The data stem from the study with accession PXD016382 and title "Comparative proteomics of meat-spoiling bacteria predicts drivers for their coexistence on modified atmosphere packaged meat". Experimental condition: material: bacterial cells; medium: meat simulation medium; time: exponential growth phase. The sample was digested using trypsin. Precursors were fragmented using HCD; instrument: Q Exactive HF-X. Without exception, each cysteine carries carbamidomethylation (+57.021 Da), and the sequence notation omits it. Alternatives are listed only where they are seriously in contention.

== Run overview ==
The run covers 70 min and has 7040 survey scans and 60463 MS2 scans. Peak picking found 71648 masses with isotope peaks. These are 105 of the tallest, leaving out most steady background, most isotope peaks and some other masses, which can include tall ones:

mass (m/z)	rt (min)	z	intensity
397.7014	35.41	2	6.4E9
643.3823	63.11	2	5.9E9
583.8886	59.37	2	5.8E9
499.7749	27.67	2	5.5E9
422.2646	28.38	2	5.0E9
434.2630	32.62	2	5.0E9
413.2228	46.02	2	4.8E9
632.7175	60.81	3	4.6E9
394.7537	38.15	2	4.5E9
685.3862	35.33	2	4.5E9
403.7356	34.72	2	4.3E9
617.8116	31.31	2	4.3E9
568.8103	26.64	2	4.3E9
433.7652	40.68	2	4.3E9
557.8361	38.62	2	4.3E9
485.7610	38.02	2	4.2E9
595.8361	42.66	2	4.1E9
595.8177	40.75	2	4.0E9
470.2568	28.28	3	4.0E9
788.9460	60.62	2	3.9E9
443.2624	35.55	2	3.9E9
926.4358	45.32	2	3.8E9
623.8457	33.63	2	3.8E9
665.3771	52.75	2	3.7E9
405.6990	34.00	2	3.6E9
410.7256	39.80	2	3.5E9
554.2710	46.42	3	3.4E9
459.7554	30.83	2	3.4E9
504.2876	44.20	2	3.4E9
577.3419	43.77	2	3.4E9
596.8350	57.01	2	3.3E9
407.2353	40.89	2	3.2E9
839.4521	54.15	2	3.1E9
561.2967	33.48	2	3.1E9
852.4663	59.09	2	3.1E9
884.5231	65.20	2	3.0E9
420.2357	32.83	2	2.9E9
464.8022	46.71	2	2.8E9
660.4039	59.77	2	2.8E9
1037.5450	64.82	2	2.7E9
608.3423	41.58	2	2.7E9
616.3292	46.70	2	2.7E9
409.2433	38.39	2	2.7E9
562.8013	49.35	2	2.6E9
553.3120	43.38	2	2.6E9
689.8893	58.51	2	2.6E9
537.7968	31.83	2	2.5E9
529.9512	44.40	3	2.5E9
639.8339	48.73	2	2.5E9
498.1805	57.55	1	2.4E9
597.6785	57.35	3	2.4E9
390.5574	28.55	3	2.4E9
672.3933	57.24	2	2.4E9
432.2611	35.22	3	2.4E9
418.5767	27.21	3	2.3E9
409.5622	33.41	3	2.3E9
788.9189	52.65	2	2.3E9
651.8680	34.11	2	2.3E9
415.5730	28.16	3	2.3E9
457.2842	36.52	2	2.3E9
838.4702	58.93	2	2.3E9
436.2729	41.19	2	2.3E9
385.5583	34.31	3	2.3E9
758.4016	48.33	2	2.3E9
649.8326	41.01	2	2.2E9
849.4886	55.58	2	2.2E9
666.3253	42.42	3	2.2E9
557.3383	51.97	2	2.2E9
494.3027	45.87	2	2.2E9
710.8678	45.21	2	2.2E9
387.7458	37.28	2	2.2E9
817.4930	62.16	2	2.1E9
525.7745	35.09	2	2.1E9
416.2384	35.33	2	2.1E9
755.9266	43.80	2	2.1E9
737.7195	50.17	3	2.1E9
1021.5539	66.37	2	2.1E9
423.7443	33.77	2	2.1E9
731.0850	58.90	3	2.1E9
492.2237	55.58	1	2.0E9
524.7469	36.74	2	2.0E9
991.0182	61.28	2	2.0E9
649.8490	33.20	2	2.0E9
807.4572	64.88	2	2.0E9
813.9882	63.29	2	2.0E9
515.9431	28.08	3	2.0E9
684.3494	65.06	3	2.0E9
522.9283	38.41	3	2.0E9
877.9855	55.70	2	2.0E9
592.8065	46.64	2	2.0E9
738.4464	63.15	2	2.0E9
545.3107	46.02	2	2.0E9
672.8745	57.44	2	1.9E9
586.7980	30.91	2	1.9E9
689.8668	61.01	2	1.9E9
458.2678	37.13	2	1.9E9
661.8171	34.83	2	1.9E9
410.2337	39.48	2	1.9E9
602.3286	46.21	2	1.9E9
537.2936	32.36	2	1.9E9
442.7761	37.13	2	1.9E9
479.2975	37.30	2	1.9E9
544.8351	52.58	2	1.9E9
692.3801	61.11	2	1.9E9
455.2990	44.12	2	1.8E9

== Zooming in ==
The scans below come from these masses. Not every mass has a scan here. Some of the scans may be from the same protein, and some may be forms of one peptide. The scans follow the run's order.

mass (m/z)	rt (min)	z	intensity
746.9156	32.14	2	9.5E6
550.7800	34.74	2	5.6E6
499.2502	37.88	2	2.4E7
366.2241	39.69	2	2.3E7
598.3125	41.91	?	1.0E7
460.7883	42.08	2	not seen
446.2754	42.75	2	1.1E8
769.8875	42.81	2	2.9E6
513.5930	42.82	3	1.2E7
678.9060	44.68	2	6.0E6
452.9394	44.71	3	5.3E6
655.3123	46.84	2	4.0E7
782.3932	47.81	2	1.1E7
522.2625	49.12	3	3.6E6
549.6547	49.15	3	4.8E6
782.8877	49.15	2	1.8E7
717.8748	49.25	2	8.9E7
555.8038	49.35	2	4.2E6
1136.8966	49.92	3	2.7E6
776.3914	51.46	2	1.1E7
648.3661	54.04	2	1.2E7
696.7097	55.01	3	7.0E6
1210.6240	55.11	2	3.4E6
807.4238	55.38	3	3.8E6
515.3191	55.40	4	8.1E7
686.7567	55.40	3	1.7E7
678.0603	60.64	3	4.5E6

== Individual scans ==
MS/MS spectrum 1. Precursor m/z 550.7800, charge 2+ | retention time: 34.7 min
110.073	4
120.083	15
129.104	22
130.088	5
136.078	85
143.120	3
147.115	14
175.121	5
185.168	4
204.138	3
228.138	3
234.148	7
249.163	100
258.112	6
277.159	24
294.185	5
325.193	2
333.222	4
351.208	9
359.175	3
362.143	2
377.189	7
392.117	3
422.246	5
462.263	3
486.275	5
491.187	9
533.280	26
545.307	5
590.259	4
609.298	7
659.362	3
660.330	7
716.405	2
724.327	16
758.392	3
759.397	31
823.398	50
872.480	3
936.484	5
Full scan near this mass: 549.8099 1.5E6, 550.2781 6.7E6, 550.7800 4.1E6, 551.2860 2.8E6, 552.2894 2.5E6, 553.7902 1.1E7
What it could be: no confident match

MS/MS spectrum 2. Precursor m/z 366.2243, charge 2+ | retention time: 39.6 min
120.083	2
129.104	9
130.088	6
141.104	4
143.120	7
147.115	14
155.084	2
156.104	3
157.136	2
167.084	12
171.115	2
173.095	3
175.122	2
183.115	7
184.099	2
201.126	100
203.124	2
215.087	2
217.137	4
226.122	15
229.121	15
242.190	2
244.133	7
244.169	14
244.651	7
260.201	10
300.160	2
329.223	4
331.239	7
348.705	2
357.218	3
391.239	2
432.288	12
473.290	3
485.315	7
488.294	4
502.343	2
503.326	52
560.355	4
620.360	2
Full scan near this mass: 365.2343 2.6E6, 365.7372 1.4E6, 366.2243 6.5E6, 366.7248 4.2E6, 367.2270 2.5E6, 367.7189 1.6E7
What it could be: {"DLATALK": "80%", "none of these": "20%"}
Protein: Fe-S cluster assembly protein SufD (sufD, A0A1D2LDN5), if the peptide is right
Fragment matches:
a_2 201.126
y_5 503.326
b_2 229.121
ATA-H2O internal 226.122
y_1 147.115
y_4 432.288
y_2 260.201
y_1-H2O 129.104
y_3 331.239
y_5-H2O 485.315
ATA internal 244.133
y_1-NH3 130.088
AT internal 173.095
prec-H2O 2+ 357.218
b_3 300.160
AT-H2O internal 155.084
y_2-H2O 242.190

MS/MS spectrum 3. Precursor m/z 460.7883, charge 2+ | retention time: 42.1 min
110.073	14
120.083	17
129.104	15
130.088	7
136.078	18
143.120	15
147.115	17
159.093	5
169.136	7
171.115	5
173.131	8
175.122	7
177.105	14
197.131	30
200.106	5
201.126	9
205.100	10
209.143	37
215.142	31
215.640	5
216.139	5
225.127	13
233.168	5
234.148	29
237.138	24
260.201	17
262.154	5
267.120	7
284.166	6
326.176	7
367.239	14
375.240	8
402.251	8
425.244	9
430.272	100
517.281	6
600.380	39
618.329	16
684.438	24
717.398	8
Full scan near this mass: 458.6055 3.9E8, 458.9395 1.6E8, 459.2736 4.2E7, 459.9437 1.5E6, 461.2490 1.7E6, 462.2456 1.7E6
What it could be: {"HVPLDVLK": "90%"}
Protein: Cytidylate kinase (cmk, A0A1D2LVR7)
Fragment matches:
a_2 209.143
y_6 684.438
b_2 237.138
y_1 147.115
y_2 260.201
immonium H 110.073
y_1-NH3 130.088

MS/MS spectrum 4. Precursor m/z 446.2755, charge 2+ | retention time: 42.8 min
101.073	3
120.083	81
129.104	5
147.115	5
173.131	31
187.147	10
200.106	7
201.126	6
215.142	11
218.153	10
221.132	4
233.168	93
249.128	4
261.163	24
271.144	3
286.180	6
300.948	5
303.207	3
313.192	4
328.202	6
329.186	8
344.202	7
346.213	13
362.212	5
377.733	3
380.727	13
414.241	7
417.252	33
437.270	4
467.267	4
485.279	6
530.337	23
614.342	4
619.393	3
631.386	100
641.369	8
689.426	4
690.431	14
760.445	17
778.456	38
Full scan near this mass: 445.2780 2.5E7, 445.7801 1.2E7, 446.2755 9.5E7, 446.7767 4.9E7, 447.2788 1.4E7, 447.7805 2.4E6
What it could be: {"IFTLAQAK": "99%"}
Protein: Cytidylate kinase (cmk, A0A1D2LVR7)
Fragment matches:
y_6 631.386
a_2 233.168
immonium F 120.083
y_7 778.456
y_4 417.252
b_2 261.163
y_5 530.337
y_7-H2O 760.445
y_7-H2O 2+ 380.727
y_3 346.213
TL internal 215.142
y_2 218.153
TL-CO internal 187.147
y_3-NH3 329.186
b_3-H2O 344.202
TLAQ internal 414.241
AQ internal 200.106
y_3-H2O 328.202
y_2-NH3 201.126
TLA internal 286.180
y_1 147.115
y_1-H2O 129.104
b_3 362.212
LAQ internal 313.192
FT internal 249.128
prec-H2O 2+ 437.270
FT-CO internal 221.132
AQA internal 271.144
immonium Q 101.073

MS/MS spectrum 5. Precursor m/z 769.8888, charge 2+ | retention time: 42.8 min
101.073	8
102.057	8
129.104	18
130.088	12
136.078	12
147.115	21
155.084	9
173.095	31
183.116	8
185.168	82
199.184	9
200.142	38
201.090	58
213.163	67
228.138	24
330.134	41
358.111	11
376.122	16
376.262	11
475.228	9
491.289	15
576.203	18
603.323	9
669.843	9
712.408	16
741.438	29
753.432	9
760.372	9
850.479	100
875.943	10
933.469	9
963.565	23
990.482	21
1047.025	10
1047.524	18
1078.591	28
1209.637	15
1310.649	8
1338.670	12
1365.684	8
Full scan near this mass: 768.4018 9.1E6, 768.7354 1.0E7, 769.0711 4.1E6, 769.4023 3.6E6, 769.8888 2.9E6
What it could be: {"AEEMDLPYVDKTK": "99%"}
Protein: Fe-S cluster assembly protein SufD (sufD, A0A1D2LDN5)
Fragment matches:
y_7 850.479
b_2 201.090
b_3 330.134
a_2 173.095
y_9 1078.591
y_8 963.565
y_1 147.115
y_1-H2O 129.104
b_5 576.203
EMD internal 376.122
y_10 1209.637
y_4 491.289
y_11 1338.670
immonium Y 136.078
y_1-NH3 130.088
y_3 376.262
EMD-H2O internal 358.111
PYVD internal 475.228
y_6 753.432
PYVDK internal 603.323
y_11 2+ 669.843
immonium E 102.057

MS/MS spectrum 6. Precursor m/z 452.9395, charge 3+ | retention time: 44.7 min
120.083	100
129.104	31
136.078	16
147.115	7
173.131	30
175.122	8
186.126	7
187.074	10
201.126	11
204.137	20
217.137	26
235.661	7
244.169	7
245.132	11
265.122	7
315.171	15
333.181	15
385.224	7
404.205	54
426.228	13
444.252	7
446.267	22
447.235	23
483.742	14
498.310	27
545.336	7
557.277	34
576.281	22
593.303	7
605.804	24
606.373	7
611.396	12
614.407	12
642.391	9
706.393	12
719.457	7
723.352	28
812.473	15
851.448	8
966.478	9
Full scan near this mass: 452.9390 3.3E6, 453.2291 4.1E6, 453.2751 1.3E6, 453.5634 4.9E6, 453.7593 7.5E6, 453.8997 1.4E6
What it could be: {"VRELLSNVIEGK": "99%"}
Protein: Fe-S cluster assembly protein SufD (sufD, A0A1D2LDN5)
Fragment matches:
b_2-NH3 2+ 120.083
y_1-H2O 129.104
b_4 498.310
y_4 446.267
y_2 204.137
y_3-H2O 315.171
b_7 812.473
y_3 333.181
b_5 611.396
y_1 147.115
b_3 385.224
y_2-H2O 186.126
y_5 545.336
Probable co-eluting peptide: FPFDKFESANR, charge 3, m/z 453.23; its peaks: y_1 175.122, b_2 245.132, y_4 447.235, y_5 576.281, y_6 723.352, y_7 851.448, y_8 966.478

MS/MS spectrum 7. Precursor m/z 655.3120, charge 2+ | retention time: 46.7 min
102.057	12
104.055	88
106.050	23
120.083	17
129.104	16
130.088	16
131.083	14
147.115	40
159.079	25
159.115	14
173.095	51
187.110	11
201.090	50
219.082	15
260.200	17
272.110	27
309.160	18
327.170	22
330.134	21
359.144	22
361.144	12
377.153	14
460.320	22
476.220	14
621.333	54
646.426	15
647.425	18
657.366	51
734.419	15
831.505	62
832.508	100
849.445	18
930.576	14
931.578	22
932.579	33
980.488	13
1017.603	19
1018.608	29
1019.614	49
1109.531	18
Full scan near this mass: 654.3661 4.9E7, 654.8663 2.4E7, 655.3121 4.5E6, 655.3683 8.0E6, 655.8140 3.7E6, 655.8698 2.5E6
Relative to scan 5, this peptide measures about 229.15 Da lighter. Recurring here: scan 5's b_2, b_3 and y_1. Moved by the same mass: scan 5's y_7 to 621.333 (y_5 here), y_8 to 734.419 (y_6 here), y_9 to 849.445 (y_7 here), y_10 to 980.488 (y_8 here), y_11 to 1109.531 (y_9 here).
What it could be: {"AEEMDLPYVDK": "99%"}
Protein: Fe-S cluster assembly protein SufD (sufD, A0A1D2LDN5)
Fragment matches:
immonium M 104.055
y_5 621.333
a_2 173.095
b_2 201.090
y_1 147.115
b_3 330.134
y_7 849.445
y_9 1109.531
y_1-NH3 130.088
y_1-H2O 129.104
y_6 734.419
y_8 980.488
immonium E 102.057
Probable co-eluting peptide: GTMSVGQSVSLIK, charge 2, m/z 653.87; its peaks: b_2 159.079, y_2 260.200, b_4 377.153, y_4 460.320, y_6 646.426, y_8 831.505, y_9 930.576, y_10 1017.603

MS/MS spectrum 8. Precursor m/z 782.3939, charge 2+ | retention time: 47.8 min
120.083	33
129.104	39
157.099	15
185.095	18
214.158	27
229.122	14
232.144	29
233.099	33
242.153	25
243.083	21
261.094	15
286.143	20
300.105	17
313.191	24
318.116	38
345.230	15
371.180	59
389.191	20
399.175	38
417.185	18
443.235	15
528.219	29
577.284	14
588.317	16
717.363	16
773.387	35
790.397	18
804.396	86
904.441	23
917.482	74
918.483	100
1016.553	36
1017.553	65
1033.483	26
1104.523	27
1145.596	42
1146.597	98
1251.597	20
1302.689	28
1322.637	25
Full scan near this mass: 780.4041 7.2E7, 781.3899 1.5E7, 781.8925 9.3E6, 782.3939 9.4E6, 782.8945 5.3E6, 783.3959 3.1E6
What it could be: {"QLAFAENGGVVMDGR": "99%"}
Protein: Cytidylate kinase (cmk, A0A1D2LVR7)
Fragment matches:
prec-H2O 2+ 773.387
immonium F 120.083
y_2 232.144
a_2 214.158
y_11 1104.523
y_10 1033.483
b_2 242.153
y_13 1322.637
b_3 313.191
y_9 904.441
y_12 1251.597
y_8 790.397
b_4-NH3 443.235
y_5 577.284

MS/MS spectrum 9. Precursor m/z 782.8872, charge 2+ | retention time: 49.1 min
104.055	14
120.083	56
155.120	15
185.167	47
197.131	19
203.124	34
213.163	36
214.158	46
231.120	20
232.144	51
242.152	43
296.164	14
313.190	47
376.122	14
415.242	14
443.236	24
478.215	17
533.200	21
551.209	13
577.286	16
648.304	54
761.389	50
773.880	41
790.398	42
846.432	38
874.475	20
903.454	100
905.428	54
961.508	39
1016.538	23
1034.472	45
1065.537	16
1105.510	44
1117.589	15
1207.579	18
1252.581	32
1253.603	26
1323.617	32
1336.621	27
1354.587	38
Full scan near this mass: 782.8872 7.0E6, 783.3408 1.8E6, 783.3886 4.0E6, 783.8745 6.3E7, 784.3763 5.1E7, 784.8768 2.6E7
Relative to scan 8, the neutral mass is about 0.99 Da heavier. Recurring here: scan 8's b_2, b_3, y_2, y_5 and y_8. Shifted by that mass: scan 8's y_9 to 905.428, y_10 to 1034.472, y_11 to 1105.510, y_12 to 1252.581, y_13 to 1323.617.
What it could be: {"QLAFAEN[+0.9840]GGVVMDGR": "99%"}
Protein: Cytidylate kinase (cmk, A0A1D2LVR7)
Fragment matches:
immonium F 120.083
y_9 905.428
y_2 232.144
b_3 313.190
a_2 214.158
y_10 1034.472
y_11 1105.510
b_2 242.152
y_8 790.398
prec-H2O 2+ 773.880
VM-CO internal 203.124
y_12 1252.581
y_13 1323.617
b_4-NH3 443.236
VM internal 231.120
y_4 478.215
y_5 577.286
immonium M 104.055
b_3-NH3 296.164

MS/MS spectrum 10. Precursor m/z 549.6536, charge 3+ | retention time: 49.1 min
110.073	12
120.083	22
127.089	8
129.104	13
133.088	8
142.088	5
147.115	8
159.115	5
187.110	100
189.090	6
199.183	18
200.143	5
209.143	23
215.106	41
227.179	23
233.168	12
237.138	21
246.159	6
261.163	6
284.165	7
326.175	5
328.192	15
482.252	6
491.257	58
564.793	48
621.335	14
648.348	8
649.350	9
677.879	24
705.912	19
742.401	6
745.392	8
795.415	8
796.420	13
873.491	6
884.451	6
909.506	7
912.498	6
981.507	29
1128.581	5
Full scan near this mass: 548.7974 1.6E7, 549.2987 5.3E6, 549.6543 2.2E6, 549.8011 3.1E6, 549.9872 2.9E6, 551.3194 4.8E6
What it could be: {"HVPLDVLKQEIEAR": "90%"}
Protein: Cytidylate kinase (cmk, A0A1D2LVR7)
Fragment matches:
a_2 209.143
b_2 237.138
y_12 2+ 705.912
immonium H 110.073
y_6 745.392
y_7 873.491
y_2 246.159

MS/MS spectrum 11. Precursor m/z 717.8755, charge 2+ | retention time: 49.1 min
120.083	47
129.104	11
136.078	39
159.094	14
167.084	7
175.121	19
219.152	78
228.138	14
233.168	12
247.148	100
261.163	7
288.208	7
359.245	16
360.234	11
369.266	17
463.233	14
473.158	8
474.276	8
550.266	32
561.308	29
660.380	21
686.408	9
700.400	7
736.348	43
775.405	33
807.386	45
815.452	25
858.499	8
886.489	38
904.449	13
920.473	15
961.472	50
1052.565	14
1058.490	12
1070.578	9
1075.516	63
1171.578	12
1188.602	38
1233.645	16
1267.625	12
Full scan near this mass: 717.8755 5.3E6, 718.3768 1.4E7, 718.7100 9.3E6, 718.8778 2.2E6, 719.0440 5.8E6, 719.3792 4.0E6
What it could be: {"VFLNGEDVSDAIR": "99%"}
Protein: Cytidylate kinase (cmk, A0A1D2LVR7)
Fragment matches:
b_2 247.148
a_2 219.152
y_10 1075.516
b_9 961.472
immonium F 120.083
y_11 1188.602
y_7 775.405
y_5 561.308
y_6 660.380
y_1 175.121
y_3 359.245
LN internal 228.138
y_8 904.449
y_11-NH3 1171.578
FL-CO internal 233.168
b_10-H2O 1058.490
b_3 360.234
b_4 474.276
y_2 288.208
FL internal 261.163

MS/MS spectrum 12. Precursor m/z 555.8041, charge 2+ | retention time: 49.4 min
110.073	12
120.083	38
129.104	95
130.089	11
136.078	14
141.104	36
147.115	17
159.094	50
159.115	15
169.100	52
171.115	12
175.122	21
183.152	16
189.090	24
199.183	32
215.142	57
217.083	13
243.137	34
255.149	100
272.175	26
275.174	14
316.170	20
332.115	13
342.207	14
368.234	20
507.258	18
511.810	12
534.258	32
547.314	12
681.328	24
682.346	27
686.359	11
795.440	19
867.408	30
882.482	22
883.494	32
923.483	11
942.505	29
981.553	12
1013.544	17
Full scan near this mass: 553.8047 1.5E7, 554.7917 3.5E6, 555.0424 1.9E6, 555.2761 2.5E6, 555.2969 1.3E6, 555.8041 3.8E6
What it could be: {"PAFITSFAEK": "99%"}
Protein: Fe-S cluster assembly protein SufD (sufD, A0A1D2LDN5)
Fragment matches:
y_1-H2O 129.104
b_2 169.100
immonium F 120.083
a_2 141.104
y_8 942.505
y_6 682.346
b_3 316.170
y_7 795.440
y_1 147.115
y_9 1013.544
y_1-NH3 130.089

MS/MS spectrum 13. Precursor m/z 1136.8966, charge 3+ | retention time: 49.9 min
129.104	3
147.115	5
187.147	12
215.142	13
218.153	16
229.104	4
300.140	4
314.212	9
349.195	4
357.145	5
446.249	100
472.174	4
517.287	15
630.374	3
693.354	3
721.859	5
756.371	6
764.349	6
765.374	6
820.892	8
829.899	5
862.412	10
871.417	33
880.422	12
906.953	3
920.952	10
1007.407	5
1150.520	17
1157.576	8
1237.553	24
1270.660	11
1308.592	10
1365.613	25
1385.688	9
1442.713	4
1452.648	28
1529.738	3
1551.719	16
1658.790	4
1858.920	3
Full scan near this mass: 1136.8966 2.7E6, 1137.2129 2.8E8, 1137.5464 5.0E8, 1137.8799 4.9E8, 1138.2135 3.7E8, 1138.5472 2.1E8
What it could be: no confident match

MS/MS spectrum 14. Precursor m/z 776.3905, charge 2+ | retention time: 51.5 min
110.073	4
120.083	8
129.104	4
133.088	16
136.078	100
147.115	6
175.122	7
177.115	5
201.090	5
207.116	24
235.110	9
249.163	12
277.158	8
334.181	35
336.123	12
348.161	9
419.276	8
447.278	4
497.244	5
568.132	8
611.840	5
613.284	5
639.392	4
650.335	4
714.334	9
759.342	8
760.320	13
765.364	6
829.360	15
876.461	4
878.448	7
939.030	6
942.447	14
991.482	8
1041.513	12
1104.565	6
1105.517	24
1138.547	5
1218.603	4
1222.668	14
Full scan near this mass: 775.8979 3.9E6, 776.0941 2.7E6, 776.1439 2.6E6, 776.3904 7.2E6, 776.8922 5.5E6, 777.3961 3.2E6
What it could be: {"LGYIYLDTGAM[+15.9949]YR": "99%"}
Protein: Cytidylate kinase (cmk, A0A1D2LVR7)
Fragment matches:
immonium Y 136.078
b_3 334.181
y_9 1105.517
y_7 829.360
y_8 942.447
YI-CO internal 249.163
y_9-CH4SO 1041.513
y_6 714.334
YI internal 277.158
y_1 175.122
y_8-CH4SO 878.448
y_7-CH4SO 765.364
y_5 613.284
GYIY internal 497.244
y_10 1218.603
y_6-CH4SO 650.335

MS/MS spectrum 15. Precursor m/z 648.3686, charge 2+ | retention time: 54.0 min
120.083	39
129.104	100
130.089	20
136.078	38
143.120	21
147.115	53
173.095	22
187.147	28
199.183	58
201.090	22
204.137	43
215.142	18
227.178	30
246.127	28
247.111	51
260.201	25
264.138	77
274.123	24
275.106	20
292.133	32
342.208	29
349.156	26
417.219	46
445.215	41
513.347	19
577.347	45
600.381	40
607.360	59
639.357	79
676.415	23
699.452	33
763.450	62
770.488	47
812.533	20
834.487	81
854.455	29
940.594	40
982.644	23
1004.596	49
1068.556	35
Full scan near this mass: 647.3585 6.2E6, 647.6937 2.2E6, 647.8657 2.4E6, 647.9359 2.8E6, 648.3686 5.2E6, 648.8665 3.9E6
What it could be: {"QYGLASVGM[+15.9949]ILK": "90%"}
Protein: Fe-S cluster assembly protein SufD (sufD, A0A1D2LDN5)
Fragment matches:
y_1-H2O 129.104
y_8 834.487
prec-H2O 2+ 639.357
a_2 264.138
y_7 763.450
IL-CO internal 199.183
y_1 147.115
y_10 1004.596
y_8-CH4SO 770.488
VGM[+15.9949]I internal 417.219
y_5 577.347
b_4-NH3 445.215
y_10-CH4SO 940.594
immonium Y 136.078
y_7-CH4SO 699.452
b_2 292.133
IL internal 227.178
b_3 349.156
y_2 260.201
b_2-H2O 274.123
y_6 676.415
y_1-NH3 130.089
b_2-NH3 275.106
y_5-CH4SO 513.347

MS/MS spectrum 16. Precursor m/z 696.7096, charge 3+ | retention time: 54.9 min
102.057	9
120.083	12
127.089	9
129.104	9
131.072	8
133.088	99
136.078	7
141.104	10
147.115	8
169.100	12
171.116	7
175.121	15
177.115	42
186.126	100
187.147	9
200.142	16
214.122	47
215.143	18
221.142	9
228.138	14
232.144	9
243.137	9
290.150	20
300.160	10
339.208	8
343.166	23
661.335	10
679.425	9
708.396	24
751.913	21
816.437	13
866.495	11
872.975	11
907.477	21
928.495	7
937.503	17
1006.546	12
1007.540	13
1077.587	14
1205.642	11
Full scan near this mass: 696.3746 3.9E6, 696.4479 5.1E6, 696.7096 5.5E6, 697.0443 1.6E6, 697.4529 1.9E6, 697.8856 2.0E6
What it could be: {"NVELESPIQAVFVQKDDR with an M+1 precursor": "99%"}
Protein: Fe-S cluster assembly protein SufD (sufD, A0A1D2LDN5)
Fragment matches:
a_2 186.126
b_2 214.122
y_12 2+ 708.396
b_3 343.166
y_13 2+ 751.913
y_7 907.477
y_2 290.150
EL-CO internal 215.143
y_16 2+ 937.503
VQ-CO internal 200.142
y_1 175.121
y_9 1077.587
VQ internal 228.138
y_14 2+ 816.437
y_8 1006.546
immonium F 120.083
y_15 2+ 872.975
y_10 1205.642
y_5 661.335
EL internal 243.137
immonium E 102.057
PIQ internal 339.208
y_16-H2O 2+ 928.495
AV internal 171.116

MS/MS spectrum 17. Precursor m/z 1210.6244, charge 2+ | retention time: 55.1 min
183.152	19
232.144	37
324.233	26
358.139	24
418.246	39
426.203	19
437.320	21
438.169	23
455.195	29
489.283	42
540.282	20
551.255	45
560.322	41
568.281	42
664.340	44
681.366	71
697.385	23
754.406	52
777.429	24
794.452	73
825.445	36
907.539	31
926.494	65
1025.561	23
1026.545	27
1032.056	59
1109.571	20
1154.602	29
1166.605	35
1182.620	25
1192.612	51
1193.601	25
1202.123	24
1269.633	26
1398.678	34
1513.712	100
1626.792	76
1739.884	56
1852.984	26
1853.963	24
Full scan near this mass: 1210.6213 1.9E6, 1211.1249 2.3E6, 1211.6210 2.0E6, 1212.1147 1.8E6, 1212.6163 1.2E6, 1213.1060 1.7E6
What it could be: {"GDANPILLIDEDEVTAGHAASVGR": "99%"}
Protein: Fe-S cluster assembly protein SufD (sufD, A0A1D2LDN5)
Fragment matches:
y_15 1513.712
y_16 1626.792
b_8 794.452
b_7 681.366
y_10 926.494
y_20 2+ 1032.056
y_17 1739.884
y_8 754.406
b_6-NH3 551.255
b_7-NH3 664.340
b_6 568.281
y_5 489.283
y_6 560.322
y_4 418.246
y_2 232.144
y_9 825.445
y_14 1398.678
b_9 907.539
y_12 1154.602
b_5 455.195
PIL internal 324.233
y_13 1269.633
b_8-NH3 777.429
b_4 358.139
y_11 1025.561
y_7 697.385
b_5-NH3 438.169
PILL internal 437.320
a_6 540.282

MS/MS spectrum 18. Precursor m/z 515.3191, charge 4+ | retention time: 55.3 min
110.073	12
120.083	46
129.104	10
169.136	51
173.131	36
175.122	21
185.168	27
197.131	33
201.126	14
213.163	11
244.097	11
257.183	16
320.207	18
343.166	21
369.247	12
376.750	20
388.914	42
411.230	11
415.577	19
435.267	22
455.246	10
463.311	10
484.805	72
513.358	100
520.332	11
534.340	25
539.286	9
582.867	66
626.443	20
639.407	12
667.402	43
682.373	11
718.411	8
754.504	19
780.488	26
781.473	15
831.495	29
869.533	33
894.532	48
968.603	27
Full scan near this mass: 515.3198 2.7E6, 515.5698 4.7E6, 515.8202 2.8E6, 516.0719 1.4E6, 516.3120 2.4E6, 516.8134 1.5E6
What it could be: {"LVIHGFLNPVVDQLPIKR": "99%"}
Protein: Fe-S cluster assembly protein SufD (sufD, A0A1D2LDN5)
Fragment matches:
y_4 513.358
y_8 2+ 484.805
y_10 2+ 582.867
PV-CO internal 169.136
b_8 894.532
immonium F 120.083
b_6 667.402
y_10 3+ 388.914
PV internal 197.131
y_7 869.533
y_8 968.603
a_2 185.168
b_7 780.488
y_9 2+ 534.340
y_7 2+ 435.267
VDQ internal 343.166
y_1 175.122
y_5 626.443
y_6 754.504
y_4 2+ 257.183
a_6 639.407
immonium H 110.073
DQ internal 244.097
b_2 213.163
PVVD internal 411.230
b_5 520.332
IHGF internal 455.246
b_4 463.311
PVVDQ internal 539.286

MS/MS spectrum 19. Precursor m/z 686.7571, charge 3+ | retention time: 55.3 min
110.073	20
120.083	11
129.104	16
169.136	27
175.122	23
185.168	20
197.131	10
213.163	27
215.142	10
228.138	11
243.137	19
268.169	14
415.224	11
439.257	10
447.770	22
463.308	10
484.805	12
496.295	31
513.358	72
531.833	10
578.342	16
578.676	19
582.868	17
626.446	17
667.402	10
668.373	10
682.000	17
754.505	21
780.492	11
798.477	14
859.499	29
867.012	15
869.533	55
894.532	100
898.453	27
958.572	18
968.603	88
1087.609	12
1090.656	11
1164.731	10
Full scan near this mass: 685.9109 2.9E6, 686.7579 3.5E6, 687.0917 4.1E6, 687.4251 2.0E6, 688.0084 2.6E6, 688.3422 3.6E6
Same neutral mass as scan 18, in a different charge state and at about the same time. The peaks in common include that scan's y_1, y_4, y_5, y_6, y_7, y_8, y_8 2+ and y_10 2+.
What it could be: {"LVIHGFLNPVVDQLPIKR": "99%"}
Protein: Fe-S cluster assembly protein SufD (sufD, A0A1D2LDN5)
Fragment matches:
b_8 894.532
y_8 968.603
y_4 513.358
y_7 869.533
b_9 2+ 496.295
b_2 213.163
PV-CO internal 169.136
y_1 175.122
b_8 2+ 447.770
y_6 754.505
immonium H 110.073
a_2 185.168
y_15 3+ isotope 578.676
y_10 2+ 582.868
y_5 626.446
y_15 3+ 578.342
y_15 2+ 867.012
y_14 2+ 798.477
y_8 2+ 484.805
b_10 1090.656
b_7 780.492
immonium F 120.083
LN internal 228.138
PV internal 197.131
y_10 1164.731
b_8-NH3 2+ 439.257
b_6 667.402
b_4 463.308

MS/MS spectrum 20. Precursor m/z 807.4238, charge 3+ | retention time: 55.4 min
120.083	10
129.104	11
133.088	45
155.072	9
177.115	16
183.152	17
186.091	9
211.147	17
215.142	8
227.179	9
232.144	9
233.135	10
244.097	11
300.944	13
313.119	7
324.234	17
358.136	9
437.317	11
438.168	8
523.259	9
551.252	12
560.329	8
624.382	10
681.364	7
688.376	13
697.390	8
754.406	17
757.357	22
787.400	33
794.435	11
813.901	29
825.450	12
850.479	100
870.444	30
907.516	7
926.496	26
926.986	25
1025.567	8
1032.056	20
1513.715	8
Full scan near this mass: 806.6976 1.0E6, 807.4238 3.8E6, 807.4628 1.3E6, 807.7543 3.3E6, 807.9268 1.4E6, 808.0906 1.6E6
Same neutral mass as scan 17, in a different charge state and at about the same time. Shared peaks include that scan's y_6, y_7, y_8, y_9, y_10, y_11, y_15 and y_20 2+.
What it could be: {"GDANPILLIDEDEVTAGHAASVGR": "90%"}
Protein: Fe-S cluster assembly protein SufD (sufD, A0A1D2LDN5)
Fragment matches:
y_17 2+ 870.444
y_16 2+ 813.901
y_10 926.496
y_18 2+ 926.986
y_15 2+ 757.357
y_20 2+ 1032.056
PIL internal 324.234
y_8 754.406
b_6-NH3 551.252
y_9 825.450
PILL internal 437.317
b_3 244.097
b_4 358.136
y_2 232.144
y_11 1025.567
b_5-NH3 438.168
y_15 1513.715
y_6 560.329
y_7 697.390
b_7 681.364

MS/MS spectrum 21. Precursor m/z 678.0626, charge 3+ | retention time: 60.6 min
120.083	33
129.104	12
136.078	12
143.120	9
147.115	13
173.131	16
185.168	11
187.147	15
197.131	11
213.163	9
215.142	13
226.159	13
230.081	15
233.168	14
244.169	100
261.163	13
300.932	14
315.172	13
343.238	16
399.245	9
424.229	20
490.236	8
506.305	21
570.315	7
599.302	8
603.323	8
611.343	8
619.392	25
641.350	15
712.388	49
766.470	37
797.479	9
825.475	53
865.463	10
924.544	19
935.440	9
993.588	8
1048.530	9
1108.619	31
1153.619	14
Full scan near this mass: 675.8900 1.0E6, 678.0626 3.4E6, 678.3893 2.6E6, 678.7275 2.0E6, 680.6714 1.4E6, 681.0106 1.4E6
What it could be: {"LTAFHAALVN[+0.9840]GGLFIYVPK": "85%", "none of these": "15%"}
Protein: Fe-S cluster assembly protein SufD (sufD, A0A1D2LDN5)
Fragment matches:
y_2 244.169
b_8 825.475
b_7 712.388
immonium F 120.083
y_10 1108.619
y_5 619.392
y_4 506.305
FIY internal 424.229
b_9 924.544
y_3 343.238
b_6 641.350
N[+0.9840]GG internal 230.081
a_2 187.147
b_12 1153.619
LF-CO internal 233.168
b_2 215.142
y_2-H2O 226.159
LF internal 261.163
y_1 147.115
immonium Y 136.078
y_1-H2O 129.104
b_2-H2O 197.131
LV-CO internal 185.168
a_8 797.479
LV internal 213.163
y_9 993.588
b_5 570.315

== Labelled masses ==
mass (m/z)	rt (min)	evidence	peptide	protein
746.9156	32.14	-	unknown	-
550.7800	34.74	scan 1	unknown	-
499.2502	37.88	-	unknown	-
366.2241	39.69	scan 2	DLATALK (uncertain)	sufD, if the peptide is right
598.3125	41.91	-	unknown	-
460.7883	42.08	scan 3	HVPLDVLK	cmk
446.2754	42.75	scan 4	IFTLAQAK	cmk
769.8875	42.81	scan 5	AEEMDLPYVDKTK	sufD
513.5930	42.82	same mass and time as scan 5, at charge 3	AEEMDLPYVDKTK	sufD
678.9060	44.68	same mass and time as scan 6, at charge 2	VRELLSNVIEGK	sufD
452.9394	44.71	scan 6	VRELLSNVIEGK	sufD
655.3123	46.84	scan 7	AEEMDLPYVDK	sufD
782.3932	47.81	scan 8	QLAFAENGGVVMDGR	cmk
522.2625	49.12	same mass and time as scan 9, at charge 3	QLAFAEN[+0.9840]GGVVMDGR	cmk
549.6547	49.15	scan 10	HVPLDVLKQEIEAR	cmk
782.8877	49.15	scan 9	QLAFAEN[+0.9840]GGVVMDGR	cmk
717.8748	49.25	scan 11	VFLNGEDVSDAIR	cmk
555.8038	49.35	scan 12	PAFITSFAEK	sufD
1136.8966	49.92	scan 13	unknown	-
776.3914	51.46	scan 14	LGYIYLDTGAM[+15.9949]YR	cmk
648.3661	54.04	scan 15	QYGLASVGM[+15.9949]ILK	sufD
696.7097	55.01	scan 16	NVELESPIQAVFVQKDDR with an M+1 precursor	sufD
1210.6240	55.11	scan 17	GDANPILLIDEDEVTAGHAASVGR	sufD
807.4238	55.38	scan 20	GDANPILLIDEDEVTAGHAASVGR	sufD
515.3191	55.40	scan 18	LVIHGFLNPVVDQLPIKR	sufD
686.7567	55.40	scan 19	LVIHGFLNPVVDQLPIKR	sufD
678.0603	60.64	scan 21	LTAFHAALVN[+0.9840]GGLFIYVPK	sufD

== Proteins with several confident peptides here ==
- Scans 3, 4, 8, 9, 10, 11 and 14: 6 peptides of Cytidylate kinase (cmk, A0A1D2LVR7). These scans cover residues 27-39, 80-92, 117-131, 169-182 and 217-224 of its 227 residues.
- Scans 5, 6, 7, 12, 15, 16, 17, 18, 19, 20 and 21: 9 peptides of Fe-S cluster assembly protein SufD (sufD, A0A1D2LDN5). These scans cover residues 11-20, 38-50, 145-181, 306-317, 359-382 and 404-433 of its 436 residues. Scan 2 may belong here too.